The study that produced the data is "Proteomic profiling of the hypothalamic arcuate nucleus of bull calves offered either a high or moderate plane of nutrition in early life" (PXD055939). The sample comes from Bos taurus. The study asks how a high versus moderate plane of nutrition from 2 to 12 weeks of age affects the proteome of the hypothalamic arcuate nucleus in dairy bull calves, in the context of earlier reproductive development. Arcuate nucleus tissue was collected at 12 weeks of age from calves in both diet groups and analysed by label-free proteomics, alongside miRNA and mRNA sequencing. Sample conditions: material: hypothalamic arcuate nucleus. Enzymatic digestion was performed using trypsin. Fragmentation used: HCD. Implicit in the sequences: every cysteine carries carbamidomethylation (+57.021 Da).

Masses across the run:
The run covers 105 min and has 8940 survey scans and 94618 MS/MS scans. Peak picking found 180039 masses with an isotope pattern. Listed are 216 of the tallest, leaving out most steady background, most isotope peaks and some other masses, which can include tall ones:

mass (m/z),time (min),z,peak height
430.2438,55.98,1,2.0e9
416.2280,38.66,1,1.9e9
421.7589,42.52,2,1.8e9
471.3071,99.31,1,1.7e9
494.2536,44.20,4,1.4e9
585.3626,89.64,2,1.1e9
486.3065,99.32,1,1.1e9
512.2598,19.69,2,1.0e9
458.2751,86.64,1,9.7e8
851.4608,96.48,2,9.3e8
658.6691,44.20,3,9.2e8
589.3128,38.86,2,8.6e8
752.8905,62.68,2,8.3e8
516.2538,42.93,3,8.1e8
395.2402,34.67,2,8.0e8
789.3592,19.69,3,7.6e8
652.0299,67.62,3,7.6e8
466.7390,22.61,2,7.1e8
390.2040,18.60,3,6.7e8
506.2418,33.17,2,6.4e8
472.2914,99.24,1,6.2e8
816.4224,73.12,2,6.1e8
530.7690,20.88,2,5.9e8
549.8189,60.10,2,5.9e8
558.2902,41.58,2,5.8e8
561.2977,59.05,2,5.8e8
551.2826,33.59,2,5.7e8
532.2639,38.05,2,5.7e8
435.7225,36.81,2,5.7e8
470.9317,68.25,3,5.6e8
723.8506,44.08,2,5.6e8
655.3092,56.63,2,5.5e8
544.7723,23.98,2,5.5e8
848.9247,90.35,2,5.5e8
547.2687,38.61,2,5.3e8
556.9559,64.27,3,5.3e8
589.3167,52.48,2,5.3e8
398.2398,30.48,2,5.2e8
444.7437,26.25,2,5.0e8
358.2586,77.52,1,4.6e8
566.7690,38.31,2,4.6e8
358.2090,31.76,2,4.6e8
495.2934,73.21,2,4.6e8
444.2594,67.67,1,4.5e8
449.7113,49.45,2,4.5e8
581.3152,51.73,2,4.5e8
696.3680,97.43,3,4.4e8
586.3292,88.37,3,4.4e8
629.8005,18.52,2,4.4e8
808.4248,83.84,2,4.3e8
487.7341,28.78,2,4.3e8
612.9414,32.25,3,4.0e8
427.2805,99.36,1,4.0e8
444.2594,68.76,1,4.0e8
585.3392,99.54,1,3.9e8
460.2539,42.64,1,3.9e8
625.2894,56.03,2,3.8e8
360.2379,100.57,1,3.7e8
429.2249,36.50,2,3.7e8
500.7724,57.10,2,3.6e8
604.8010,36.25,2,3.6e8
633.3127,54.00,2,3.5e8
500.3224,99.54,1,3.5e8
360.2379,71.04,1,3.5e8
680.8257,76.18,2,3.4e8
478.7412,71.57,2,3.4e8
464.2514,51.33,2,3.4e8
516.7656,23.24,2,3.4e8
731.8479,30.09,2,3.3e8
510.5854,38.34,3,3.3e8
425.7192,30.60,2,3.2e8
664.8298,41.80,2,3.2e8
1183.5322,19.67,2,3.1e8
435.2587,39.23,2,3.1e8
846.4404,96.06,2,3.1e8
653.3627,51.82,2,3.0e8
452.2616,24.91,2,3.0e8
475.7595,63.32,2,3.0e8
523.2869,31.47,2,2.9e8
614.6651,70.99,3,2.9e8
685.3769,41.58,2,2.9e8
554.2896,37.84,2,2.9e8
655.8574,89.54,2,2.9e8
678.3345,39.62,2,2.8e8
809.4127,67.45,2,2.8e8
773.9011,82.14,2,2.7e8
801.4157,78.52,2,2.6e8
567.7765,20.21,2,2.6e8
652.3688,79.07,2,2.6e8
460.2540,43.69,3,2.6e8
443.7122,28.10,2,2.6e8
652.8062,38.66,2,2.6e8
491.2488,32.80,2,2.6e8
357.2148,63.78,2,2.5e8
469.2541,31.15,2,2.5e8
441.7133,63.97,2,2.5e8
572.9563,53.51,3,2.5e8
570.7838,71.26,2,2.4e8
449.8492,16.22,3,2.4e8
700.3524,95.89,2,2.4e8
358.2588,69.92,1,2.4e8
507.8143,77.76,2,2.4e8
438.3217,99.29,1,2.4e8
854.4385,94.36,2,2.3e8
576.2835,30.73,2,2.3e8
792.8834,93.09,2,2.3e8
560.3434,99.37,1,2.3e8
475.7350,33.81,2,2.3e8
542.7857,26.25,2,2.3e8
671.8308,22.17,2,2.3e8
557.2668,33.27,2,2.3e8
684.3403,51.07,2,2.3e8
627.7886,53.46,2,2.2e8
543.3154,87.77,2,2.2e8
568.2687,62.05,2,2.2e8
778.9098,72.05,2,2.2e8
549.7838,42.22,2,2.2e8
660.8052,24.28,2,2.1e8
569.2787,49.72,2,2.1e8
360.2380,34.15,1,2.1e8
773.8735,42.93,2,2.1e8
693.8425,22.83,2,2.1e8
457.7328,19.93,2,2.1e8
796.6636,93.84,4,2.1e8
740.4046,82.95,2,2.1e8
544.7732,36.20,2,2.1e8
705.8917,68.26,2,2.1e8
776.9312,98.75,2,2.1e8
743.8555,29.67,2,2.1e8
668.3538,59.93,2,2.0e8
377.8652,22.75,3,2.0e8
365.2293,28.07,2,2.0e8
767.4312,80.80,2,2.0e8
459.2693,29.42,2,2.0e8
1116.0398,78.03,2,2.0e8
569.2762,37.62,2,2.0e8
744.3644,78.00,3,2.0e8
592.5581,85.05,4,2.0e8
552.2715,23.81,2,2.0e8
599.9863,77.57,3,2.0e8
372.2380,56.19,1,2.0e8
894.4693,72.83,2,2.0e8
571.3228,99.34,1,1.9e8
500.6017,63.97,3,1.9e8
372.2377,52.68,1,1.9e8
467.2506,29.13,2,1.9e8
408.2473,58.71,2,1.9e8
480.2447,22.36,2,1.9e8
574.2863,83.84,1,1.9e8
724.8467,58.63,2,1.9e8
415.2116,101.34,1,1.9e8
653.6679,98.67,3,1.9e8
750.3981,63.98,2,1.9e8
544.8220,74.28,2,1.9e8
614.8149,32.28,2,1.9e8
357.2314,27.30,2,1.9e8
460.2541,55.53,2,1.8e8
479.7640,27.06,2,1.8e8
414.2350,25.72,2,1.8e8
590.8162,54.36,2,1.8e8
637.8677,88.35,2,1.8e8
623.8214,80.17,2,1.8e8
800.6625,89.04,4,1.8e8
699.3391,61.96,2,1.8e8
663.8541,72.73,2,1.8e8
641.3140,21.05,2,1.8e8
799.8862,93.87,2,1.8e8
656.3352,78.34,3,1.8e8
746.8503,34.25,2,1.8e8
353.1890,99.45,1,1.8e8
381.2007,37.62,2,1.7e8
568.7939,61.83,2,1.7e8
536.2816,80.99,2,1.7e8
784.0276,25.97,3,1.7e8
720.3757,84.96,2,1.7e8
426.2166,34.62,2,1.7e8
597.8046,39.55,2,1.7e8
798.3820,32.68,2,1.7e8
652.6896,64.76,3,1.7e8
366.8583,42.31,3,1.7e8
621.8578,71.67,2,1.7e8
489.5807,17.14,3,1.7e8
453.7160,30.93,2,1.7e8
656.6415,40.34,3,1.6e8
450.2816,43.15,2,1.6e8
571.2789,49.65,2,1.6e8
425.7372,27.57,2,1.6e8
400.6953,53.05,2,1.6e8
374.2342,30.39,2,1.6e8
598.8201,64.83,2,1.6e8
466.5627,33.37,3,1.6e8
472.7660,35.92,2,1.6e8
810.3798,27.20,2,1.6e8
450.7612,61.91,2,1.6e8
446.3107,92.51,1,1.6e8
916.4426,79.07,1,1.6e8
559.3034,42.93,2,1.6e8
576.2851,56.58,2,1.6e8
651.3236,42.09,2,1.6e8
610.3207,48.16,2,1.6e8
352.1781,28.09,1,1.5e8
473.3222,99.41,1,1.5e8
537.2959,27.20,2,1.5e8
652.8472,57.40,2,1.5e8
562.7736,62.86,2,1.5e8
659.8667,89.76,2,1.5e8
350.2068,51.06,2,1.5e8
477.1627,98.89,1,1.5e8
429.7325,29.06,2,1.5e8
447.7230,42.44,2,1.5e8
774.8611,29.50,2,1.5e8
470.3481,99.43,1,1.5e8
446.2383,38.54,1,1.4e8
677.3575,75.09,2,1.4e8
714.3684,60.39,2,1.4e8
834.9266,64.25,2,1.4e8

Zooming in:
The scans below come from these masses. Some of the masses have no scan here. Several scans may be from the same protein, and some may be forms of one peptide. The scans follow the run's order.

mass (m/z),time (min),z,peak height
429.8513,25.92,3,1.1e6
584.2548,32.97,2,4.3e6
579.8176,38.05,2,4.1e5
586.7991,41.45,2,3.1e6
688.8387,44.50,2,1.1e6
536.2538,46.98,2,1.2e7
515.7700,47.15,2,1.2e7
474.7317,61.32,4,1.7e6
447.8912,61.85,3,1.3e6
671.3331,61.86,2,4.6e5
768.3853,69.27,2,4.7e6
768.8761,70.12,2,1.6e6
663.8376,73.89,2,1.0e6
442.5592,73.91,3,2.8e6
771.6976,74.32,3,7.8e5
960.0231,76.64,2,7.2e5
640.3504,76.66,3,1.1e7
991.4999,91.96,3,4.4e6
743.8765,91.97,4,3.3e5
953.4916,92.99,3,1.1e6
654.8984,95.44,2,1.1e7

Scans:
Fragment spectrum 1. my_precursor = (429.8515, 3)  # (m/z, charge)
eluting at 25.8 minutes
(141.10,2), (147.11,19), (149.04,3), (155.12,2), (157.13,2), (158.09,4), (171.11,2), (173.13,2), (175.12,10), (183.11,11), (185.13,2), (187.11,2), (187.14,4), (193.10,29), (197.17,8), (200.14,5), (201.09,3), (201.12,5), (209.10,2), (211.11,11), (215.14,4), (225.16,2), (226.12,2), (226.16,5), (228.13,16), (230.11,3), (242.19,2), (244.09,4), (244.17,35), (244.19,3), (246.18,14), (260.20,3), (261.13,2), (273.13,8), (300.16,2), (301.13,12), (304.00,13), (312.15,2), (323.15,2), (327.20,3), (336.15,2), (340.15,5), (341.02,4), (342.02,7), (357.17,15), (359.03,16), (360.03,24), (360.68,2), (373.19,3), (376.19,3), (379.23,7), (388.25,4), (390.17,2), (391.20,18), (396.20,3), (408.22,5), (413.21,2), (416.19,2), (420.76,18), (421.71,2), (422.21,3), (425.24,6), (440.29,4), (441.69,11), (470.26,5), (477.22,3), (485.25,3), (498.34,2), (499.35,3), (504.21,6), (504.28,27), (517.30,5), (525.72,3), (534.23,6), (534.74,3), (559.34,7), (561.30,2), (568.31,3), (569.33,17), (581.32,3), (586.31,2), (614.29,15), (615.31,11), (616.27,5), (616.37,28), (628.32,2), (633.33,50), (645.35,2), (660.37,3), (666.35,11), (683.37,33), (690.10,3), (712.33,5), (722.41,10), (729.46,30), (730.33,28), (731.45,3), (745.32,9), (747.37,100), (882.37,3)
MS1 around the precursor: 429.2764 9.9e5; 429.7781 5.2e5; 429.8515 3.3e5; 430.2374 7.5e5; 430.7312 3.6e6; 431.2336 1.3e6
Peaks accounted for: 175.12: y1 | 616.27: y4 | 745.32: y5 | 882.37: y6 | 441.69: y6++ | 534.23: y8++ | 158.09: y1-NH3 | 525.72: y8-NH3++ | 193.10: a2
Proposed peptide: GYNAHEYYDR (fairly high, 90%)
Protein: Glycogen phosphorylase, brain form (PYGB, Q3B7M9)

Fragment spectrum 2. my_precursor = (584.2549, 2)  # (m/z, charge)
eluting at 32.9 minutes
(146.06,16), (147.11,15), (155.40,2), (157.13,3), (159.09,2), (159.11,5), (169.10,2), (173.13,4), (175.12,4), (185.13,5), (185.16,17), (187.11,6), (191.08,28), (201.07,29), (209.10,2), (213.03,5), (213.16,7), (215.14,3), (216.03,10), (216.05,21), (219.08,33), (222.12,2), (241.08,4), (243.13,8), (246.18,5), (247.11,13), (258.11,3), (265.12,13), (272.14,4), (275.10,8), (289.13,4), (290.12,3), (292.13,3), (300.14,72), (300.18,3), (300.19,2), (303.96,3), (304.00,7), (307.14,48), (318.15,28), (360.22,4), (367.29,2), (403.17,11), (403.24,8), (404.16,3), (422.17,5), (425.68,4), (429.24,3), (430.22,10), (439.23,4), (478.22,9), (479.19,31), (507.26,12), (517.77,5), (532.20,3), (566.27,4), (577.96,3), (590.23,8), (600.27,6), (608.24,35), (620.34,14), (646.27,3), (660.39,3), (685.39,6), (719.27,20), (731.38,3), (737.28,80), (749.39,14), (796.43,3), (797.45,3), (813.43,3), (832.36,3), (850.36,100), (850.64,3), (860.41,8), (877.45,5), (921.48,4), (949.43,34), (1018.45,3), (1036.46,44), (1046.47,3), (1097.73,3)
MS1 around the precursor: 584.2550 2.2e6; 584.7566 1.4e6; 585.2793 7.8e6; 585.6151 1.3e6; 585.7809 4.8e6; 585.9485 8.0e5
Peaks accounted for: 147.11: y1 | 307.14: y2 | 422.17: y3 | 479.19: y4 | 608.24: y5 | 737.28: y6 | 850.36: y7 | 425.68: y7++ | 949.43: y8 | 1036.46: y9 | 219.08: b2 | 318.15: b3 | 289.13: y2-H2O | 290.12: y2-NH3 | 404.16: y3-H2O | 590.23: y5-H2O | 719.27: y6-H2O | 1018.45: y9-H2O | 201.07: b2-H2O | 300.14: b3-H2O | 191.08: a2 | 159.11: SV-CO internal | 169.10: SV-H2O internal | 185.16: VI-CO internal | 187.11: SV internal | 213.16: VI internal | 215.14: IE-CO internal | 243.13: IE internal | 300.19: SVI internal
Proposed peptide: MSVIEEGDCK (high, 99%)
Protein: Glycogen phosphorylase, brain form (PYGB, Q3B7M9)

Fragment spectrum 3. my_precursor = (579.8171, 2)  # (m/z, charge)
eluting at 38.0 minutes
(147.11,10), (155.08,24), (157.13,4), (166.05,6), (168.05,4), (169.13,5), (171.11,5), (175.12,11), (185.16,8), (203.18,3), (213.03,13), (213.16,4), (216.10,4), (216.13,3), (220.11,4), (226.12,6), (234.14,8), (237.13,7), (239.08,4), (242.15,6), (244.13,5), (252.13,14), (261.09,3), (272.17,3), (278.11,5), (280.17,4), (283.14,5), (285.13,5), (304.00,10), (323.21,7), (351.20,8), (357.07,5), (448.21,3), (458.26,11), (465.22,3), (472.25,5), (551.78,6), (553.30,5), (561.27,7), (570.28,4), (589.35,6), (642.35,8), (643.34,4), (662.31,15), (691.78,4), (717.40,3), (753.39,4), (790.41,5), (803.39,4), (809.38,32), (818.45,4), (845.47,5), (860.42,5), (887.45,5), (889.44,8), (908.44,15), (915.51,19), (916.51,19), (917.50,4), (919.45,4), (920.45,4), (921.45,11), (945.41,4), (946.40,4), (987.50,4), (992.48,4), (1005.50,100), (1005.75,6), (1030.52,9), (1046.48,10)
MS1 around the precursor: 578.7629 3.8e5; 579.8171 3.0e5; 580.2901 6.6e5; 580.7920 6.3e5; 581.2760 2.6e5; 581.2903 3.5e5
Peaks accounted for: 175.12: y1 | 272.17: y2 | 589.35: y5 | 717.40: y6 | 818.45: y7 | 915.51: y8 | 458.26: y8++ | 1030.52: y9 | 244.13: b2 | 570.28: b5 | 887.45: b8 | 226.12: b2-H2O | 216.13: a2 | 916.51: y8 iso1
Proposed peptide: KDPTQAFVPR (high, 99%)
Protein: Glycogen phosphorylase, brain form (PYGB, Q3B7M9)
Looks chimeric with: LGEGSYGSVYK (2+, m/z 580.28): 147.11: y1 | 171.11: b2 | 553.30: y5 | 803.39: y7 | 860.42: y8 | 1046.48: y10

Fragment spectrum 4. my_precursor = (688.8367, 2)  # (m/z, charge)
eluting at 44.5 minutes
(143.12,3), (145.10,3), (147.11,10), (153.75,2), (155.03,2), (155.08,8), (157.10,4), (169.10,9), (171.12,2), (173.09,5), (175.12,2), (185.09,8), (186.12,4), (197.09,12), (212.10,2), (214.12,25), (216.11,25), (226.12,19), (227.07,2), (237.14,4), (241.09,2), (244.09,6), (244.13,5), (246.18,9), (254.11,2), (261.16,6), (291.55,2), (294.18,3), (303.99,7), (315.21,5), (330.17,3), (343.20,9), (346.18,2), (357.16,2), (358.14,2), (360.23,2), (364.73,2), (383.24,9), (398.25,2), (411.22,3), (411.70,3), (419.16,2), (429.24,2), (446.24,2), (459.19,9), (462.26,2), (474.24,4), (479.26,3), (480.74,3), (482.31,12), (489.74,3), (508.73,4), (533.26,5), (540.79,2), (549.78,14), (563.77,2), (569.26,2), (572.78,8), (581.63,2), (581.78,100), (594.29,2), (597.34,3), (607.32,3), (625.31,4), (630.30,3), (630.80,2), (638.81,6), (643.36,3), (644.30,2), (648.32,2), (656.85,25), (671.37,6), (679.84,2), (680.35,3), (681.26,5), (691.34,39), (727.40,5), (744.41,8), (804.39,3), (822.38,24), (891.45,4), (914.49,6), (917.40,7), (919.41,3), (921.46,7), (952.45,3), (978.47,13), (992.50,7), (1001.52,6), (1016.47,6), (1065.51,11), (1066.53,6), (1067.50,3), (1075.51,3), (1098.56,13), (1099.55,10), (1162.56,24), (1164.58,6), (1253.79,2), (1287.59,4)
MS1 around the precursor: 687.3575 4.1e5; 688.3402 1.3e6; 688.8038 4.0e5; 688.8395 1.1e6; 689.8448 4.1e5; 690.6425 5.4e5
Peaks accounted for: 147.11: y1 | 246.18: y2 | 383.24: y3 | 482.31: y4 | 597.34: y5 | 744.41: y6 | 891.45: y7 | 978.47: y8 | 489.74: y8++ | 1065.51: y9 | 533.26: y9++ | 1162.56: y10 | 581.78: y10++ | 638.81: y11++ | 214.12: b2 | 480.74: y8-H2O++ | 1098.56: y10-CH4SO | 549.78: y10-CH4SO++ | 572.78: y10-H2O++ | 197.09: b2-NH3 | 186.12: a2 | 419.16: PSSM(ox) internal | 681.26: PSSM(ox)FD internal
Proposed peptide: VNPSSM(ox)FDVHVK isolated at M+1 (high, 99%)
Protein: Glycogen phosphorylase, brain form (PYGB, Q3B7M9)

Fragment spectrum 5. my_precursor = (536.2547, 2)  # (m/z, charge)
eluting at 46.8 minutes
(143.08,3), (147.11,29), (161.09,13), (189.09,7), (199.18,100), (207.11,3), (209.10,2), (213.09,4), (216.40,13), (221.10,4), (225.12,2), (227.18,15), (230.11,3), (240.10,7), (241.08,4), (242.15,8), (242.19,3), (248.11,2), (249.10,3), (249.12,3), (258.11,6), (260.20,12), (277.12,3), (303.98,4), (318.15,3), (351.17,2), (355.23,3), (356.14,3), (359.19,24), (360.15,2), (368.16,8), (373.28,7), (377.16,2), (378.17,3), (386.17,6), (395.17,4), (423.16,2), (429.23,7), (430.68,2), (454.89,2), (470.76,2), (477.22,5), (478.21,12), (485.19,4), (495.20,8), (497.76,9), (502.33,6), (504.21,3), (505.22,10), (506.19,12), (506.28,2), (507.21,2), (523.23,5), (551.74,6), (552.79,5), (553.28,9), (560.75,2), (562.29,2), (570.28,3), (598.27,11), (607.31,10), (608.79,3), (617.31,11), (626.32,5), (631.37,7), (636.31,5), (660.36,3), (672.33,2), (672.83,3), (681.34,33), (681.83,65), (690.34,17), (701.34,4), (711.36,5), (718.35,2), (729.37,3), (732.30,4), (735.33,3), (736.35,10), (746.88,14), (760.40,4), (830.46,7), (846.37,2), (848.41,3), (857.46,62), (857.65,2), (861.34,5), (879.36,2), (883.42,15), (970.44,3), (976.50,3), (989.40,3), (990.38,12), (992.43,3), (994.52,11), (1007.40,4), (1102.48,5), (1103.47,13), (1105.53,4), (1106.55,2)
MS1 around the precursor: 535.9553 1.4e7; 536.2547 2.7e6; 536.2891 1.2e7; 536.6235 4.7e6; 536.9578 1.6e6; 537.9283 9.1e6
Peaks accounted for: 147.11: y1 | 359.19: y3 | 607.31: y5 | 736.35: y6 | 883.42: y7 | 970.44: y8 | 189.09: b2 | 718.35: y6-H2O | 477.22: y8-NH3++ | 318.15: b3-H2O | 161.09: a2
Proposed peptide: TSFETFPDK (fairly high, 90%)
Protein: Glycogen phosphorylase, brain form (PYGB, Q3B7M9)
Looks chimeric with: LIQEQHPEEELIK (3+, m/z 535.95): 227.18: b2 | 260.20: y2 | 355.23: b3 | 373.28: y3 | 502.33: y4 | 760.40: y6 | 857.46: y7 | 994.52: y8

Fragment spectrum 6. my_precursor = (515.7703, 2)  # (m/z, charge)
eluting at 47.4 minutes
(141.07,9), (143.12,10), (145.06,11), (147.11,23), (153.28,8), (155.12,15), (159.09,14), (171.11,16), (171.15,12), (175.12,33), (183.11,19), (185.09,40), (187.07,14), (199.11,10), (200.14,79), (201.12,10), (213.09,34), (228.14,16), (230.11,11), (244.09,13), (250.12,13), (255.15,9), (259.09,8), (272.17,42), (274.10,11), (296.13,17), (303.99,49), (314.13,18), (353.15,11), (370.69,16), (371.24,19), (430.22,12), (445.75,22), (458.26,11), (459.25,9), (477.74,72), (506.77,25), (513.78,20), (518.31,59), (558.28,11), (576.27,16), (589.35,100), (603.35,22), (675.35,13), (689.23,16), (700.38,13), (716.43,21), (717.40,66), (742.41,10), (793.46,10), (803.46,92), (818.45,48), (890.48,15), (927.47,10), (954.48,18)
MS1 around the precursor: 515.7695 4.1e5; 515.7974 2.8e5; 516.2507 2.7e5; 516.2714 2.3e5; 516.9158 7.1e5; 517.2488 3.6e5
Compared with scan 3, the neutral mass is about 128.09 Da lighter. Shared peaks include scan 3's y1, y2, y5, y6, y7 and y8++.
Peaks accounted for: 175.12: y1 | 272.17: y2 | 371.24: y3 | 518.31: y4 | 589.35: y5 | 717.40: y6 | 818.45: y7 | 458.26: y8++ | 213.09: b2 | 314.13: b3 | 255.15: y2-NH3 | 700.38: y6-NH3 | 296.13: b3-H2O | 185.09: a2 | 506.77: prec-H2O++ | 171.11: PT-CO internal | 199.11: PT internal | 230.11: TQ internal
Proposed peptide: DPTQAFVPR (high, 99%)
Protein: Glycogen phosphorylase, brain form (PYGB, Q3B7M9)

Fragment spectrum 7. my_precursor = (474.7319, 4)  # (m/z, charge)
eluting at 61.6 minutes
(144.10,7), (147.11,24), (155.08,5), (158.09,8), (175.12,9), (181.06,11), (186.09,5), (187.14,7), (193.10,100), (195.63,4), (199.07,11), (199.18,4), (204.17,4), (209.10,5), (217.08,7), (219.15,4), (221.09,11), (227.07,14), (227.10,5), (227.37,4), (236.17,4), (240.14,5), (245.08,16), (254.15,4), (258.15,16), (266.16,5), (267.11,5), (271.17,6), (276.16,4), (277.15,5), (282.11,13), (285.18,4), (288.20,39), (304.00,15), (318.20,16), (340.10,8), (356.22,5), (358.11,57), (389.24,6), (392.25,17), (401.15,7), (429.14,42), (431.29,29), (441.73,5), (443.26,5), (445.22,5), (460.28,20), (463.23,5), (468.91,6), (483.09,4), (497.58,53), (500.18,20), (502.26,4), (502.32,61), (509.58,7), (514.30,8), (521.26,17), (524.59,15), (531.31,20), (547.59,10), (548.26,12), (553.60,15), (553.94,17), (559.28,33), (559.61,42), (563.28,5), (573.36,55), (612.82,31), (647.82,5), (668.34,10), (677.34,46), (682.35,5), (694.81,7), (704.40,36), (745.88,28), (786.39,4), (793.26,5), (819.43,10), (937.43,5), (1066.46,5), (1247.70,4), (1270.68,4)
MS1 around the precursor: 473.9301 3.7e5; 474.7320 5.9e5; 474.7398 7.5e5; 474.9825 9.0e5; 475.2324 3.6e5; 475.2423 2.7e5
Peaks accounted for: 175.12: y1 | 288.20: y2 | 514.30: y4 | 392.25: y6++ | 612.82: y9++ | 677.34: y10++ | 745.88: y11++ | 497.58: y11+++ | 521.26: y12+++ | 559.28: y13+++ | 221.09: b2 | 158.09: y1-NH3 | 271.17: y2-NH3 | 668.34: y10-H2O++ | 193.10: a2 | 559.61: y13+++ iso1
Proposed peptide: GYNAHEYYDRLPELR (high, 99%)
Protein: Glycogen phosphorylase, brain form (PYGB, Q3B7M9)

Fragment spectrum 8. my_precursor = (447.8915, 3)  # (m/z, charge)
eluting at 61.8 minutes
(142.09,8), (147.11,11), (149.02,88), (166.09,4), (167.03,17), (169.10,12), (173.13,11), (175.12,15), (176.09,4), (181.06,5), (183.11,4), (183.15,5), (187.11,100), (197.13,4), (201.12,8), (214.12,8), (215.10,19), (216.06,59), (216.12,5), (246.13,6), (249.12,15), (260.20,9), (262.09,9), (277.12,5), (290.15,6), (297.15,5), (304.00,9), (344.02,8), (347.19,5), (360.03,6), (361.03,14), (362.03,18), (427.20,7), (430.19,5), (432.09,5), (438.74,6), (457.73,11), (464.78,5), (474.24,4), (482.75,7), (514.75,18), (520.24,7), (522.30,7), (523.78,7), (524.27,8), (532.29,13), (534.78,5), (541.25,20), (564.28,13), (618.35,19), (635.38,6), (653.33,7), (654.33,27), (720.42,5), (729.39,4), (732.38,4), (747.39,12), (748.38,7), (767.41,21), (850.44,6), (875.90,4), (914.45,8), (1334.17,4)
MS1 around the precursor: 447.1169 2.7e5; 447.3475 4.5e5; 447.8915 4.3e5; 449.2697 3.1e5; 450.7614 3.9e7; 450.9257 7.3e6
Peaks accounted for: 175.12: y1 | 290.15: y2 | 427.20: y3 | 541.25: y4 | 654.33: y5 | 767.41: y6 | 914.45: y7 | 457.73: y7++ | 514.75: y8++ | 564.28: y9++ | 215.10: b2 | 482.75: y8-CH4SO++ | 532.29: y9-CH4SO++ | 187.11: a2 | 474.24: VNM(ox)L internal
Proposed peptide: DVVNM(ox)LLNHDR (high, 99%)
Protein: Glycogen phosphorylase, brain form (PYGB, Q3B7M9)

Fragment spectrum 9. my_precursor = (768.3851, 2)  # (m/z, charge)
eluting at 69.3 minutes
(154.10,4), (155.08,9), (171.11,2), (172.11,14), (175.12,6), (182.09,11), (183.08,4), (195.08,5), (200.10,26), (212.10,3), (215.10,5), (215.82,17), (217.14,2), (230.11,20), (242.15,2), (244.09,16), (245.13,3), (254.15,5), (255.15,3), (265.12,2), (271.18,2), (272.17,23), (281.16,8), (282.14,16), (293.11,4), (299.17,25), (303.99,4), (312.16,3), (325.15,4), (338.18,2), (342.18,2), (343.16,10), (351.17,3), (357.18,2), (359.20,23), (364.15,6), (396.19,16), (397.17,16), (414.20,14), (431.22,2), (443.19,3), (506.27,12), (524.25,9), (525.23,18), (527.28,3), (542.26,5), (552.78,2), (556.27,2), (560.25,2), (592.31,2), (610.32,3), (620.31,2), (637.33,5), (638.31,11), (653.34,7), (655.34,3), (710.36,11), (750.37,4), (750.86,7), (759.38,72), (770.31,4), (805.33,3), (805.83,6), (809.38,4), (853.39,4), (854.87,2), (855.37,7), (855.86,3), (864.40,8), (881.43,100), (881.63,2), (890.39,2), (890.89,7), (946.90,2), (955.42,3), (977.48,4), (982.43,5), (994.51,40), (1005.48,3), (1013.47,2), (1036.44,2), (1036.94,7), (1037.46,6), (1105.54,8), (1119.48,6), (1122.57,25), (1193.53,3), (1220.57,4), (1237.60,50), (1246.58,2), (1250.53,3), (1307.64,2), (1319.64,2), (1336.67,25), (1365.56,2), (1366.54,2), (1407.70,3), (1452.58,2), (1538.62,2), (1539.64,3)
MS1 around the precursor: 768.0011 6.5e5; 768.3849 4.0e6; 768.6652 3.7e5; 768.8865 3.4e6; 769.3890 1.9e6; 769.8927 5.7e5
Peaks accounted for: 175.12: y1 | 272.17: y2 | 359.20: y3 | 506.27: y4 | 653.34: y5 | 710.36: y6 | 881.43: y8 | 994.51: y9 | 1122.57: y10 | 1237.60: y11 | 1336.67: y12 | 1407.70: y13 | 200.10: b2 | 299.17: b3 | 414.20: b4 | 542.26: b5 | 655.34: b6 | 255.15: y2-NH3 | 342.18: y3-NH3 | 864.40: y8-NH3 | 977.48: y9-NH3 | 1105.54: y10-NH3 | 552.78: y10-H2O++ | 1220.57: y11-NH3 | 1319.64: y12-NH3 | 182.09: b2-H2O | 183.08: b2-NH3 | 281.16: b3-H2O | 282.14: b3-NH3 | 396.19: b4-H2O | 397.17: b4-NH3 | 524.25: b5-H2O | 525.23: b5-NH3 | 637.33: b6-H2O | 638.31: b6-NH3 | 809.38: b8-NH3 | 1013.47: b10-NH3 | 1246.58: b12-H2O | 172.11: a2 | 271.18: a3 | 759.38: prec-H2O++ | 171.11: AV internal | 215.10: VD internal | 242.15: QI internal | 244.09: DQ internal | 343.16: VDQ internal | 357.18: DQI internal
Proposed peptide: QAVDQINGGFFSPR (high, 99%)
Protein: Glycogen phosphorylase, brain form (PYGB, Q3B7M9)
Looks chimeric with: TQYEAVASSNMHEAEEWYR (3+, m/z 767.67): 230.11: b2 | 338.18: y2 | 853.39: y6 | 982.43: y7 | 1119.48: y8 | 1250.53: y9 | 1538.62: y12

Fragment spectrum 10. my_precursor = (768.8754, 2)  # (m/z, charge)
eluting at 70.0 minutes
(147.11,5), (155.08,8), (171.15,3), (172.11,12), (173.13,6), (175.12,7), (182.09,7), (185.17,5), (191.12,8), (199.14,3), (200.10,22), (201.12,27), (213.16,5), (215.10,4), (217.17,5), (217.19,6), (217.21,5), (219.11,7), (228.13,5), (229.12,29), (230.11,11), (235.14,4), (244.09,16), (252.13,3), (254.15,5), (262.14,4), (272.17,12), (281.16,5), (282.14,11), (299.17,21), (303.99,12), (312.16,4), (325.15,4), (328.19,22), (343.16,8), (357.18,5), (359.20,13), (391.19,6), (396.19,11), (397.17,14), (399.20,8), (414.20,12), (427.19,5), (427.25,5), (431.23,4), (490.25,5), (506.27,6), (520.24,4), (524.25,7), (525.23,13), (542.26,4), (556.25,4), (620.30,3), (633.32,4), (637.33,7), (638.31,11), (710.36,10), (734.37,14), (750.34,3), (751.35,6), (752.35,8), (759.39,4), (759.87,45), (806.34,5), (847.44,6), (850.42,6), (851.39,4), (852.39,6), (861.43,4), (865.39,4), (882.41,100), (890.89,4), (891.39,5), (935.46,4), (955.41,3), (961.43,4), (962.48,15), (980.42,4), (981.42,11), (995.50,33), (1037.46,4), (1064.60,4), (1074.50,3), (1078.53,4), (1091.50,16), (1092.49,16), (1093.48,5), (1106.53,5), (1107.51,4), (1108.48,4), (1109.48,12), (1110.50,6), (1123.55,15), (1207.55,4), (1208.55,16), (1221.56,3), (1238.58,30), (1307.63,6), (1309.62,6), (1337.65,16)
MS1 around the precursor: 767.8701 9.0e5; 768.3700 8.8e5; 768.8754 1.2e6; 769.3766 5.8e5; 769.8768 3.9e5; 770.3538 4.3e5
Against scan 9, this peptide measures about 0.98 Da heavier. The peaks in common include scan 9's b3, b4, b5, y1, y2, y3, y4 and y6. Moved by the same mass: scan 9's y8 to 882.41, y9 to 995.50, y10 to 1123.55, y11 to 1238.58, y12 to 1337.65.
Peaks accounted for: 175.12: y1 | 272.17: y2 | 359.20: y3 | 506.27: y4 | 710.36: y6 | 882.41: y8 | 995.50: y9 | 1123.55: y10 | 1238.58: y11 | 1337.65: y12 | 200.10: b2 | 299.17: b3 | 414.20: b4 | 542.26: b5 | 865.39: y8-NH3 | 1106.53: y10-NH3 | 1221.56: y11-NH3 | 182.09: b2-H2O | 281.16: b3-H2O | 282.14: b3-NH3 | 396.19: b4-H2O | 397.17: b4-NH3 | 524.25: b5-H2O | 525.23: b5-NH3 | 637.33: b6-H2O | 638.31: b6-NH3 | 752.35: b7-H2O | 172.11: a2 | 759.87: prec-H2O++ | 201.12: IN(deam)-CO internal | 215.10: VD internal | 229.12: IN(deam) internal | 244.09: DQ internal | 343.16: VDQ internal | 357.18: DQI internal
Proposed peptide: QAVDQIN(deam)GGFFSPR (fairly high, 85%); something else (very low, 15%)
Protein: Glycogen phosphorylase, brain form (PYGB, Q3B7M9)

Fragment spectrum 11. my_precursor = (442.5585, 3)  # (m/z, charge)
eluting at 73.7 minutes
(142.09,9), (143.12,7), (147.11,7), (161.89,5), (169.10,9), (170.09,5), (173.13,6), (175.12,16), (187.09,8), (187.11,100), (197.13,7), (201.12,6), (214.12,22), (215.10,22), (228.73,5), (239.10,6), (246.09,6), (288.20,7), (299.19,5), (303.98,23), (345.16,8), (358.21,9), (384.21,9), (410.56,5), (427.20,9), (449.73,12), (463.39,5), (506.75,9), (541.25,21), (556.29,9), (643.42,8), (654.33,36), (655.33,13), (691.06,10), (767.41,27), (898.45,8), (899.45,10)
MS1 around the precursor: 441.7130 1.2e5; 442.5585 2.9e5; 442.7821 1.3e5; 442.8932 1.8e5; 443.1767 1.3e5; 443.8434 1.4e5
Relative to scan 8, this peptide measures about 16.00 Da lighter. The peaks in common include that scan's b2, y1, y3, y4, y5 and y6. Moved by the same mass, divided by the ion's charge: that scan's y7 to 898.45, y7++ to 449.73, y8++ to 506.75, y9++ to 556.29.
Peaks accounted for: 175.12: y1 | 427.20: y3 | 541.25: y4 | 654.33: y5 | 767.41: y6 | 384.21: y6++ | 898.45: y7 | 449.73: y7++ | 506.75: y8++ | 556.29: y9++ | 215.10: b2 | 899.45: b8 | 187.11: a2 | 214.12: VN internal | 246.09: NM internal | 345.16: VNM internal
Proposed peptide: DVVNMLLNHDR (high, 99%)
Protein: Glycogen phosphorylase, brain form (PYGB, Q3B7M9)

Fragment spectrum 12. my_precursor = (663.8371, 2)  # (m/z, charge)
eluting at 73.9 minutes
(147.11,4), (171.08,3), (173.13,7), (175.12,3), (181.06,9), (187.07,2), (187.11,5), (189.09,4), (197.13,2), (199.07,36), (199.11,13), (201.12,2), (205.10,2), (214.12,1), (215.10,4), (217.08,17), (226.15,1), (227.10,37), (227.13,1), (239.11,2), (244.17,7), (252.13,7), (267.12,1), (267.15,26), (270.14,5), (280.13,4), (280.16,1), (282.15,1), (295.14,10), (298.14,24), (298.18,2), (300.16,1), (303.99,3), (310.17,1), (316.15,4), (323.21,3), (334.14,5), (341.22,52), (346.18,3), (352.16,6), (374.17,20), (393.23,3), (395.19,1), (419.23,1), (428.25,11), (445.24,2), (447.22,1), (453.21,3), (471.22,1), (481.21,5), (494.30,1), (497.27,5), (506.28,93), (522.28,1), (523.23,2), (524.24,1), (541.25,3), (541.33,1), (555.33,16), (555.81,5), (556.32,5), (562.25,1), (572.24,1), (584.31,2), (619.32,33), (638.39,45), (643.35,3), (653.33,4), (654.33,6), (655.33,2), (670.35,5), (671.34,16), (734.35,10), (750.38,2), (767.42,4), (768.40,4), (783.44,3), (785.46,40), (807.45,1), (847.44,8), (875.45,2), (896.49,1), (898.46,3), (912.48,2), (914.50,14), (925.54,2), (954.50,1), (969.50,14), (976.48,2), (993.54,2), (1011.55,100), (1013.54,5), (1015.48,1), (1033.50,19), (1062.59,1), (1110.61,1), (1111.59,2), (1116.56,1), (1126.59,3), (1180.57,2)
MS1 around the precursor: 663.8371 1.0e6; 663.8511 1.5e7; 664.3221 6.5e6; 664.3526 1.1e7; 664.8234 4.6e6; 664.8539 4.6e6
Peaks accounted for: 175.12: y1 | 541.25: y4 | 654.33: y5 | 767.42: y6 | 898.46: y7 | 215.10: b2 | 750.38: y6-NH3 | 768.40: b7-NH3 | 187.11: a2
Proposed peptide: DVVNMLLNHDR isolated at M+1 (low, 50%); something else (low, 50%)
Protein: Glycogen phosphorylase, brain form (PYGB, Q3B7M9), if the peptide is right

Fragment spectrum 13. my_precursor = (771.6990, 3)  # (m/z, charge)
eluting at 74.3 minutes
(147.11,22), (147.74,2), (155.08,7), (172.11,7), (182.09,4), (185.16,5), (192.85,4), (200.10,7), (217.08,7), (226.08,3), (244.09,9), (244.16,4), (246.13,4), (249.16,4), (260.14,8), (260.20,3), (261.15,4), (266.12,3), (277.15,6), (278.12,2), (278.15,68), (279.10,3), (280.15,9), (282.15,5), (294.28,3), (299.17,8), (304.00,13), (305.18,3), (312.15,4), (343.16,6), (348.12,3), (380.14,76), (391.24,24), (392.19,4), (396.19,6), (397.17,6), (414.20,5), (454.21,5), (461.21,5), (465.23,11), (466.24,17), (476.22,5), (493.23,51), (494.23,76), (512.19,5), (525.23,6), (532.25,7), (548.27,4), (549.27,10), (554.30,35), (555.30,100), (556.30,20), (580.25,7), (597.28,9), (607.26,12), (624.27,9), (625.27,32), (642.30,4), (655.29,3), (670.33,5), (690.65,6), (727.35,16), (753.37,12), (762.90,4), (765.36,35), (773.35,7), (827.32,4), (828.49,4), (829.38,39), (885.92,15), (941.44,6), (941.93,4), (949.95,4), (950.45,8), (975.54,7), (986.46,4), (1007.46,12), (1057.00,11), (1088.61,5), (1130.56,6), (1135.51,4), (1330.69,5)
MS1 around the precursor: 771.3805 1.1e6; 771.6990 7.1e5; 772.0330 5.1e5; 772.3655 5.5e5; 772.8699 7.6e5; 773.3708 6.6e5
Peaks accounted for: 147.11: y1 | 454.21: y3 | 476.22: y7++ | 829.38: y14++ | 885.92: y15++ | 949.95: y16++ | 1007.46: y17++ | 1057.00: y18++ | 200.10: b2 | 299.17: b3 | 414.20: b4 | 277.15: y2-NH3 | 941.44: y16-NH3++ | 182.09: b2-H2O | 282.15: b3-NH3 | 396.19: b4-H2O | 397.17: b4-NH3 | 525.23: b5-NH3 | 172.11: a2 | 765.36: prec-H2O+++ | 343.16: VDQ internal | 950.45: y16++ iso1
Proposed peptide: QAVDQINGGFFSPREPDCFK isolated at M+1 (fairly high, 90%)
Protein: Glycogen phosphorylase, brain form (PYGB, Q3B7M9)

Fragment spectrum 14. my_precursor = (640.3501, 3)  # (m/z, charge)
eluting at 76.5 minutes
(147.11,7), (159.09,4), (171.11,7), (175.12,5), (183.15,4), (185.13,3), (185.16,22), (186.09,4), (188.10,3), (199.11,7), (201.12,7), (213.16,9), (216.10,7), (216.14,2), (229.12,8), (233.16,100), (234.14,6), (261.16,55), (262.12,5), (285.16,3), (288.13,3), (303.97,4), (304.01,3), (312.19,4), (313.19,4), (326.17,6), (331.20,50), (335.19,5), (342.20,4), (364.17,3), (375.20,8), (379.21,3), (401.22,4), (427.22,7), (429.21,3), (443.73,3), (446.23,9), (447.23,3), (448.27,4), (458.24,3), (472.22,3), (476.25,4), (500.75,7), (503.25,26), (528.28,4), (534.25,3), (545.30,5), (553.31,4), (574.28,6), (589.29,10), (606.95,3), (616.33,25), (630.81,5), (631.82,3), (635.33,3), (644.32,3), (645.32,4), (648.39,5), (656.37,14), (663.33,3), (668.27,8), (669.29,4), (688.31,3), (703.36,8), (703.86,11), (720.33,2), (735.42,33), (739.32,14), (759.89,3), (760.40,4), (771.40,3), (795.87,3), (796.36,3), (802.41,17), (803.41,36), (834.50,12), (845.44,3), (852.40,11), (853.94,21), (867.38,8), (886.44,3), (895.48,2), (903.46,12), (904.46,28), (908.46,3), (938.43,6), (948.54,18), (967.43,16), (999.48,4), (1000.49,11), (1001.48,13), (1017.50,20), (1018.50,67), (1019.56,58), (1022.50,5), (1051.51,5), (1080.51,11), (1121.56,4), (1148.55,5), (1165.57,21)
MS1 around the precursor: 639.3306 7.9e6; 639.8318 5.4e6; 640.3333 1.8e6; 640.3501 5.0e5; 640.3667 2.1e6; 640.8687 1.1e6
Peaks accounted for: 175.12: y1 | 446.23: y4 | 656.37: y6 | 771.40: y7 | 908.46: y8 | 1022.50: y9 | 1121.56: y10 | 703.36: y13++ | 759.89: y14++ | 803.41: y15++ | 853.94: y16++ | 903.46: y17++ | 213.16: b2 | 429.21: y4-NH3 | 503.25: y9-NH3++ | 845.44: y16-NH3++ | 185.16: a2 | 703.86: y13++ iso1 | 760.40: y14++ iso1
Proposed peptide: LVTSIGNIVNHDPIVGDR (high, 99%)
Protein: Glycogen phosphorylase, brain form (PYGB, Q3B7M9)
Looks chimeric with: IFNTWLGDPSK (2+, m/z 639.33): 147.11: y1 | 234.14: y2 | 261.16: b2 | 331.20: y3 | 375.20: b3 | 476.25: b4 | 616.33: y6 | 802.41: y7 | 1017.50: y9

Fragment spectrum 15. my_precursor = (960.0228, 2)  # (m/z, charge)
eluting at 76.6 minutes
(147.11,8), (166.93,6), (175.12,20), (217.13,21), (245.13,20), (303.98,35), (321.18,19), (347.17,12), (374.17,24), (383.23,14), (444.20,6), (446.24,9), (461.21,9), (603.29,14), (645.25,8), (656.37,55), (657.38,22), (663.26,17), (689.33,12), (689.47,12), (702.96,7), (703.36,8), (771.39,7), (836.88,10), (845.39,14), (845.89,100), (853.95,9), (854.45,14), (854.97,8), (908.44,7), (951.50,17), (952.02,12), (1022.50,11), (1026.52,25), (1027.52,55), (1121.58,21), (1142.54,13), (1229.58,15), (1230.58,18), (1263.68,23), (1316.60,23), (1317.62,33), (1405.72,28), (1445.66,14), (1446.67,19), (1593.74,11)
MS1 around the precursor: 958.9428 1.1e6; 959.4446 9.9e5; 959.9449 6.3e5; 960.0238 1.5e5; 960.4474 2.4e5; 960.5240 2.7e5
The same neutral mass as scan 14, in a different charge state and at about the same time. Shared peaks include scan 14's y4, y6, y7, y8, y9, y10, y13++ and y16++.
Peaks accounted for: 175.12: y1 | 347.17: y3 | 446.24: y4 | 656.37: y6 | 771.39: y7 | 908.44: y8 | 1022.50: y9 | 1121.58: y10 | 1405.72: y13 | 703.36: y13++ | 853.95: y16++ | 1263.68: b12 | 383.23: b4-H2O | 951.50: prec-NH3++ | 854.45: y16++ iso1
Proposed peptide: LVTSIGNIVNHDPIVGDR (high, 99%)
Protein: Glycogen phosphorylase, brain form (PYGB, Q3B7M9)

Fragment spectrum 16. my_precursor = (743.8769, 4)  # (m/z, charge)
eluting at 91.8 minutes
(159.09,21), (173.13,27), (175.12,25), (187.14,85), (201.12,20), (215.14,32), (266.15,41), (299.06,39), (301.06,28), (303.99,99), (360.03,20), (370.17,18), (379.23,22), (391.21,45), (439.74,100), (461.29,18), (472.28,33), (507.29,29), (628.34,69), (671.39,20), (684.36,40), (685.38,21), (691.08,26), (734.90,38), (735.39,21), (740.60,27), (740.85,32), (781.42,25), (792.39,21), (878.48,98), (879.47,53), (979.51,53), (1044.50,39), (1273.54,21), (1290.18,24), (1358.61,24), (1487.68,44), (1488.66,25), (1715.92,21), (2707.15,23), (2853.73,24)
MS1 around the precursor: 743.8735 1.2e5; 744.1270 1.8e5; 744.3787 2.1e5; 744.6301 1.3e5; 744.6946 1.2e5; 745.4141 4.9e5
Peaks accounted for: 684.36: y6 | 781.42: y7 | 391.21: y7++ | 878.48: y8 | 439.74: y8++ | 979.51: y9 | 215.14: b2 | 1044.50: b9 | 1358.61: b12 | 1487.68: b13 | 370.17: y3-NH3 | 734.90: y14-NH3++ | 187.14: a2 | 173.13: SL-CO internal | 201.12: SL internal | 266.15: PPA internal | 379.23: PPAL internal | 507.29: PPALQ internal | 159.09: W immonium
Proposed peptide: TITEYAHDIWGAEPPALQTPPPSLPRD (fairly high, 90%)
Protein: Glycogen phosphorylase, brain form (PYGB, Q3B7M9)

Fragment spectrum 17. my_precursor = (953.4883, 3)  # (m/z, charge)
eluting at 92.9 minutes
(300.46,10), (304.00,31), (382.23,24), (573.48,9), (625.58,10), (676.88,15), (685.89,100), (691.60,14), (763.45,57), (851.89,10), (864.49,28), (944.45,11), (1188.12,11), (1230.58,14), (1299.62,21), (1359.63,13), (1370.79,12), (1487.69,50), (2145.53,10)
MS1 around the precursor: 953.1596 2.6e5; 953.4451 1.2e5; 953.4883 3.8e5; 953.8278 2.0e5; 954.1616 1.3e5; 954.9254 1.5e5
Peaks accounted for: 763.45: y7 | 382.23: y7++ | 864.49: y8 | 1370.79: y13 | 685.89: y13++ | 1230.58: b10 | 1487.69: b13 | 676.88: y13-H2O++
Proposed peptide: TITEYAHDIWGAEPPALQTPPPSLPR isolated at M+1 (low, 60%); something else (low, 40%)
Protein: Glycogen phosphorylase, brain form (PYGB, Q3B7M9), if the peptide is right

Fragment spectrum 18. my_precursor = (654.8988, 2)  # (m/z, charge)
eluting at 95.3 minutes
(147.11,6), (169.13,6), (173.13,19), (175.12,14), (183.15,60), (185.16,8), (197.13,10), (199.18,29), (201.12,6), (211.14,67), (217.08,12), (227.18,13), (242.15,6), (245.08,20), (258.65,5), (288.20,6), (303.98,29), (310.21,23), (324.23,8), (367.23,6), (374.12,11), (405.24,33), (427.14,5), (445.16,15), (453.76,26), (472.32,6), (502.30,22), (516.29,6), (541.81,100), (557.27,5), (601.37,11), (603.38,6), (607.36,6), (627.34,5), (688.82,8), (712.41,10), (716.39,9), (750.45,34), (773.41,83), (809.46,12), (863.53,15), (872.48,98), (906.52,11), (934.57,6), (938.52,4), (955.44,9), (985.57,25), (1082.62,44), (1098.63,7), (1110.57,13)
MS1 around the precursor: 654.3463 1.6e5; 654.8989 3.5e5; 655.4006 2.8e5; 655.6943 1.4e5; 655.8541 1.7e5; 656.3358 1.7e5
Peaks accounted for: 175.12: y1 | 288.20: y2 | 472.32: y4 | 601.37: y5 | 716.39: y6 | 773.41: y7 | 872.48: y8 | 985.57: y9 | 1082.62: y10 | 541.81: y10++ | 227.18: b2 | 324.23: b3 | 199.18: a2 | 183.15: LP-CO internal | 211.14: LP internal | 310.21: PLV internal | 367.23: PLVG internal
Proposed peptide: LLPLVGDEALIR (high, 99%)
Protein: Glycogen phosphorylase, brain form (PYGB, Q3B7M9)
Looks chimeric with: DEEAIFTTLIR (2+, m/z 654.35): 245.08: b2 | 374.12: b3 | 445.16: b4 | 603.38: y5 | 750.45: y6 | 863.53: y7 | 934.57: y8

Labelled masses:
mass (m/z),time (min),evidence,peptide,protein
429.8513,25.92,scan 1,GYNAHEYYDR,PYGB
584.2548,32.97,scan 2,MSVIEEGDCK,PYGB
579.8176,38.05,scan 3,KDPTQAFVPR,PYGB
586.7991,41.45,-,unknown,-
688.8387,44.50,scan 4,VNPSSM(ox)FDVHVK isolated at M+1,PYGB
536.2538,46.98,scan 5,TSFETFPDK,PYGB
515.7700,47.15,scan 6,DPTQAFVPR,PYGB
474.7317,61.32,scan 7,GYNAHEYYDRLPELR,PYGB
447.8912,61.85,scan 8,DVVNM(ox)LLNHDR,PYGB
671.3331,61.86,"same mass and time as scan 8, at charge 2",DVVNM(ox)LLNHDR,PYGB
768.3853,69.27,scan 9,QAVDQINGGFFSPR,PYGB
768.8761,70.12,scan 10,QAVDQIN(deam)GGFFSPR,PYGB
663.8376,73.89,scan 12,DVVNMLLNHDR isolated at M+1 (uncertain),"PYGB, if the peptide is right"
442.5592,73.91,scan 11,DVVNMLLNHDR,PYGB
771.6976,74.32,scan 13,QAVDQINGGFFSPREPDCFK isolated at M+1,PYGB
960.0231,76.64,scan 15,LVTSIGNIVNHDPIVGDR,PYGB
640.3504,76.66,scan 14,LVTSIGNIVNHDPIVGDR,PYGB
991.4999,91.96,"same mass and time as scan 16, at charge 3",TITEYAHDIWGAEPPALQTPPPSLPRD,PYGB
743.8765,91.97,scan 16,TITEYAHDIWGAEPPALQTPPPSLPRD,PYGB
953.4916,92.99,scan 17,TITEYAHDIWGAEPPALQTPPPSLPR isolated at M+1 (uncertain),"PYGB, if the peptide is right"
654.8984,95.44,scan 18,LLPLVGDEALIR,PYGB

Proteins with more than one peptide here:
- Scans 1, 2, 3, 4, 5, 6, 7, 8, 9, 10, 11, 13, 14, 15, 16 and 18: 13 peptides of Glycogen phosphorylase, brain form (PYGB, Q3B7M9). These scans cover residues 325-333, 429-438, 522-533, 558-569, 593-602, 623-640, 726-771 and 817-843 of its 843 residues. Scans 12 and 17 may belong here too.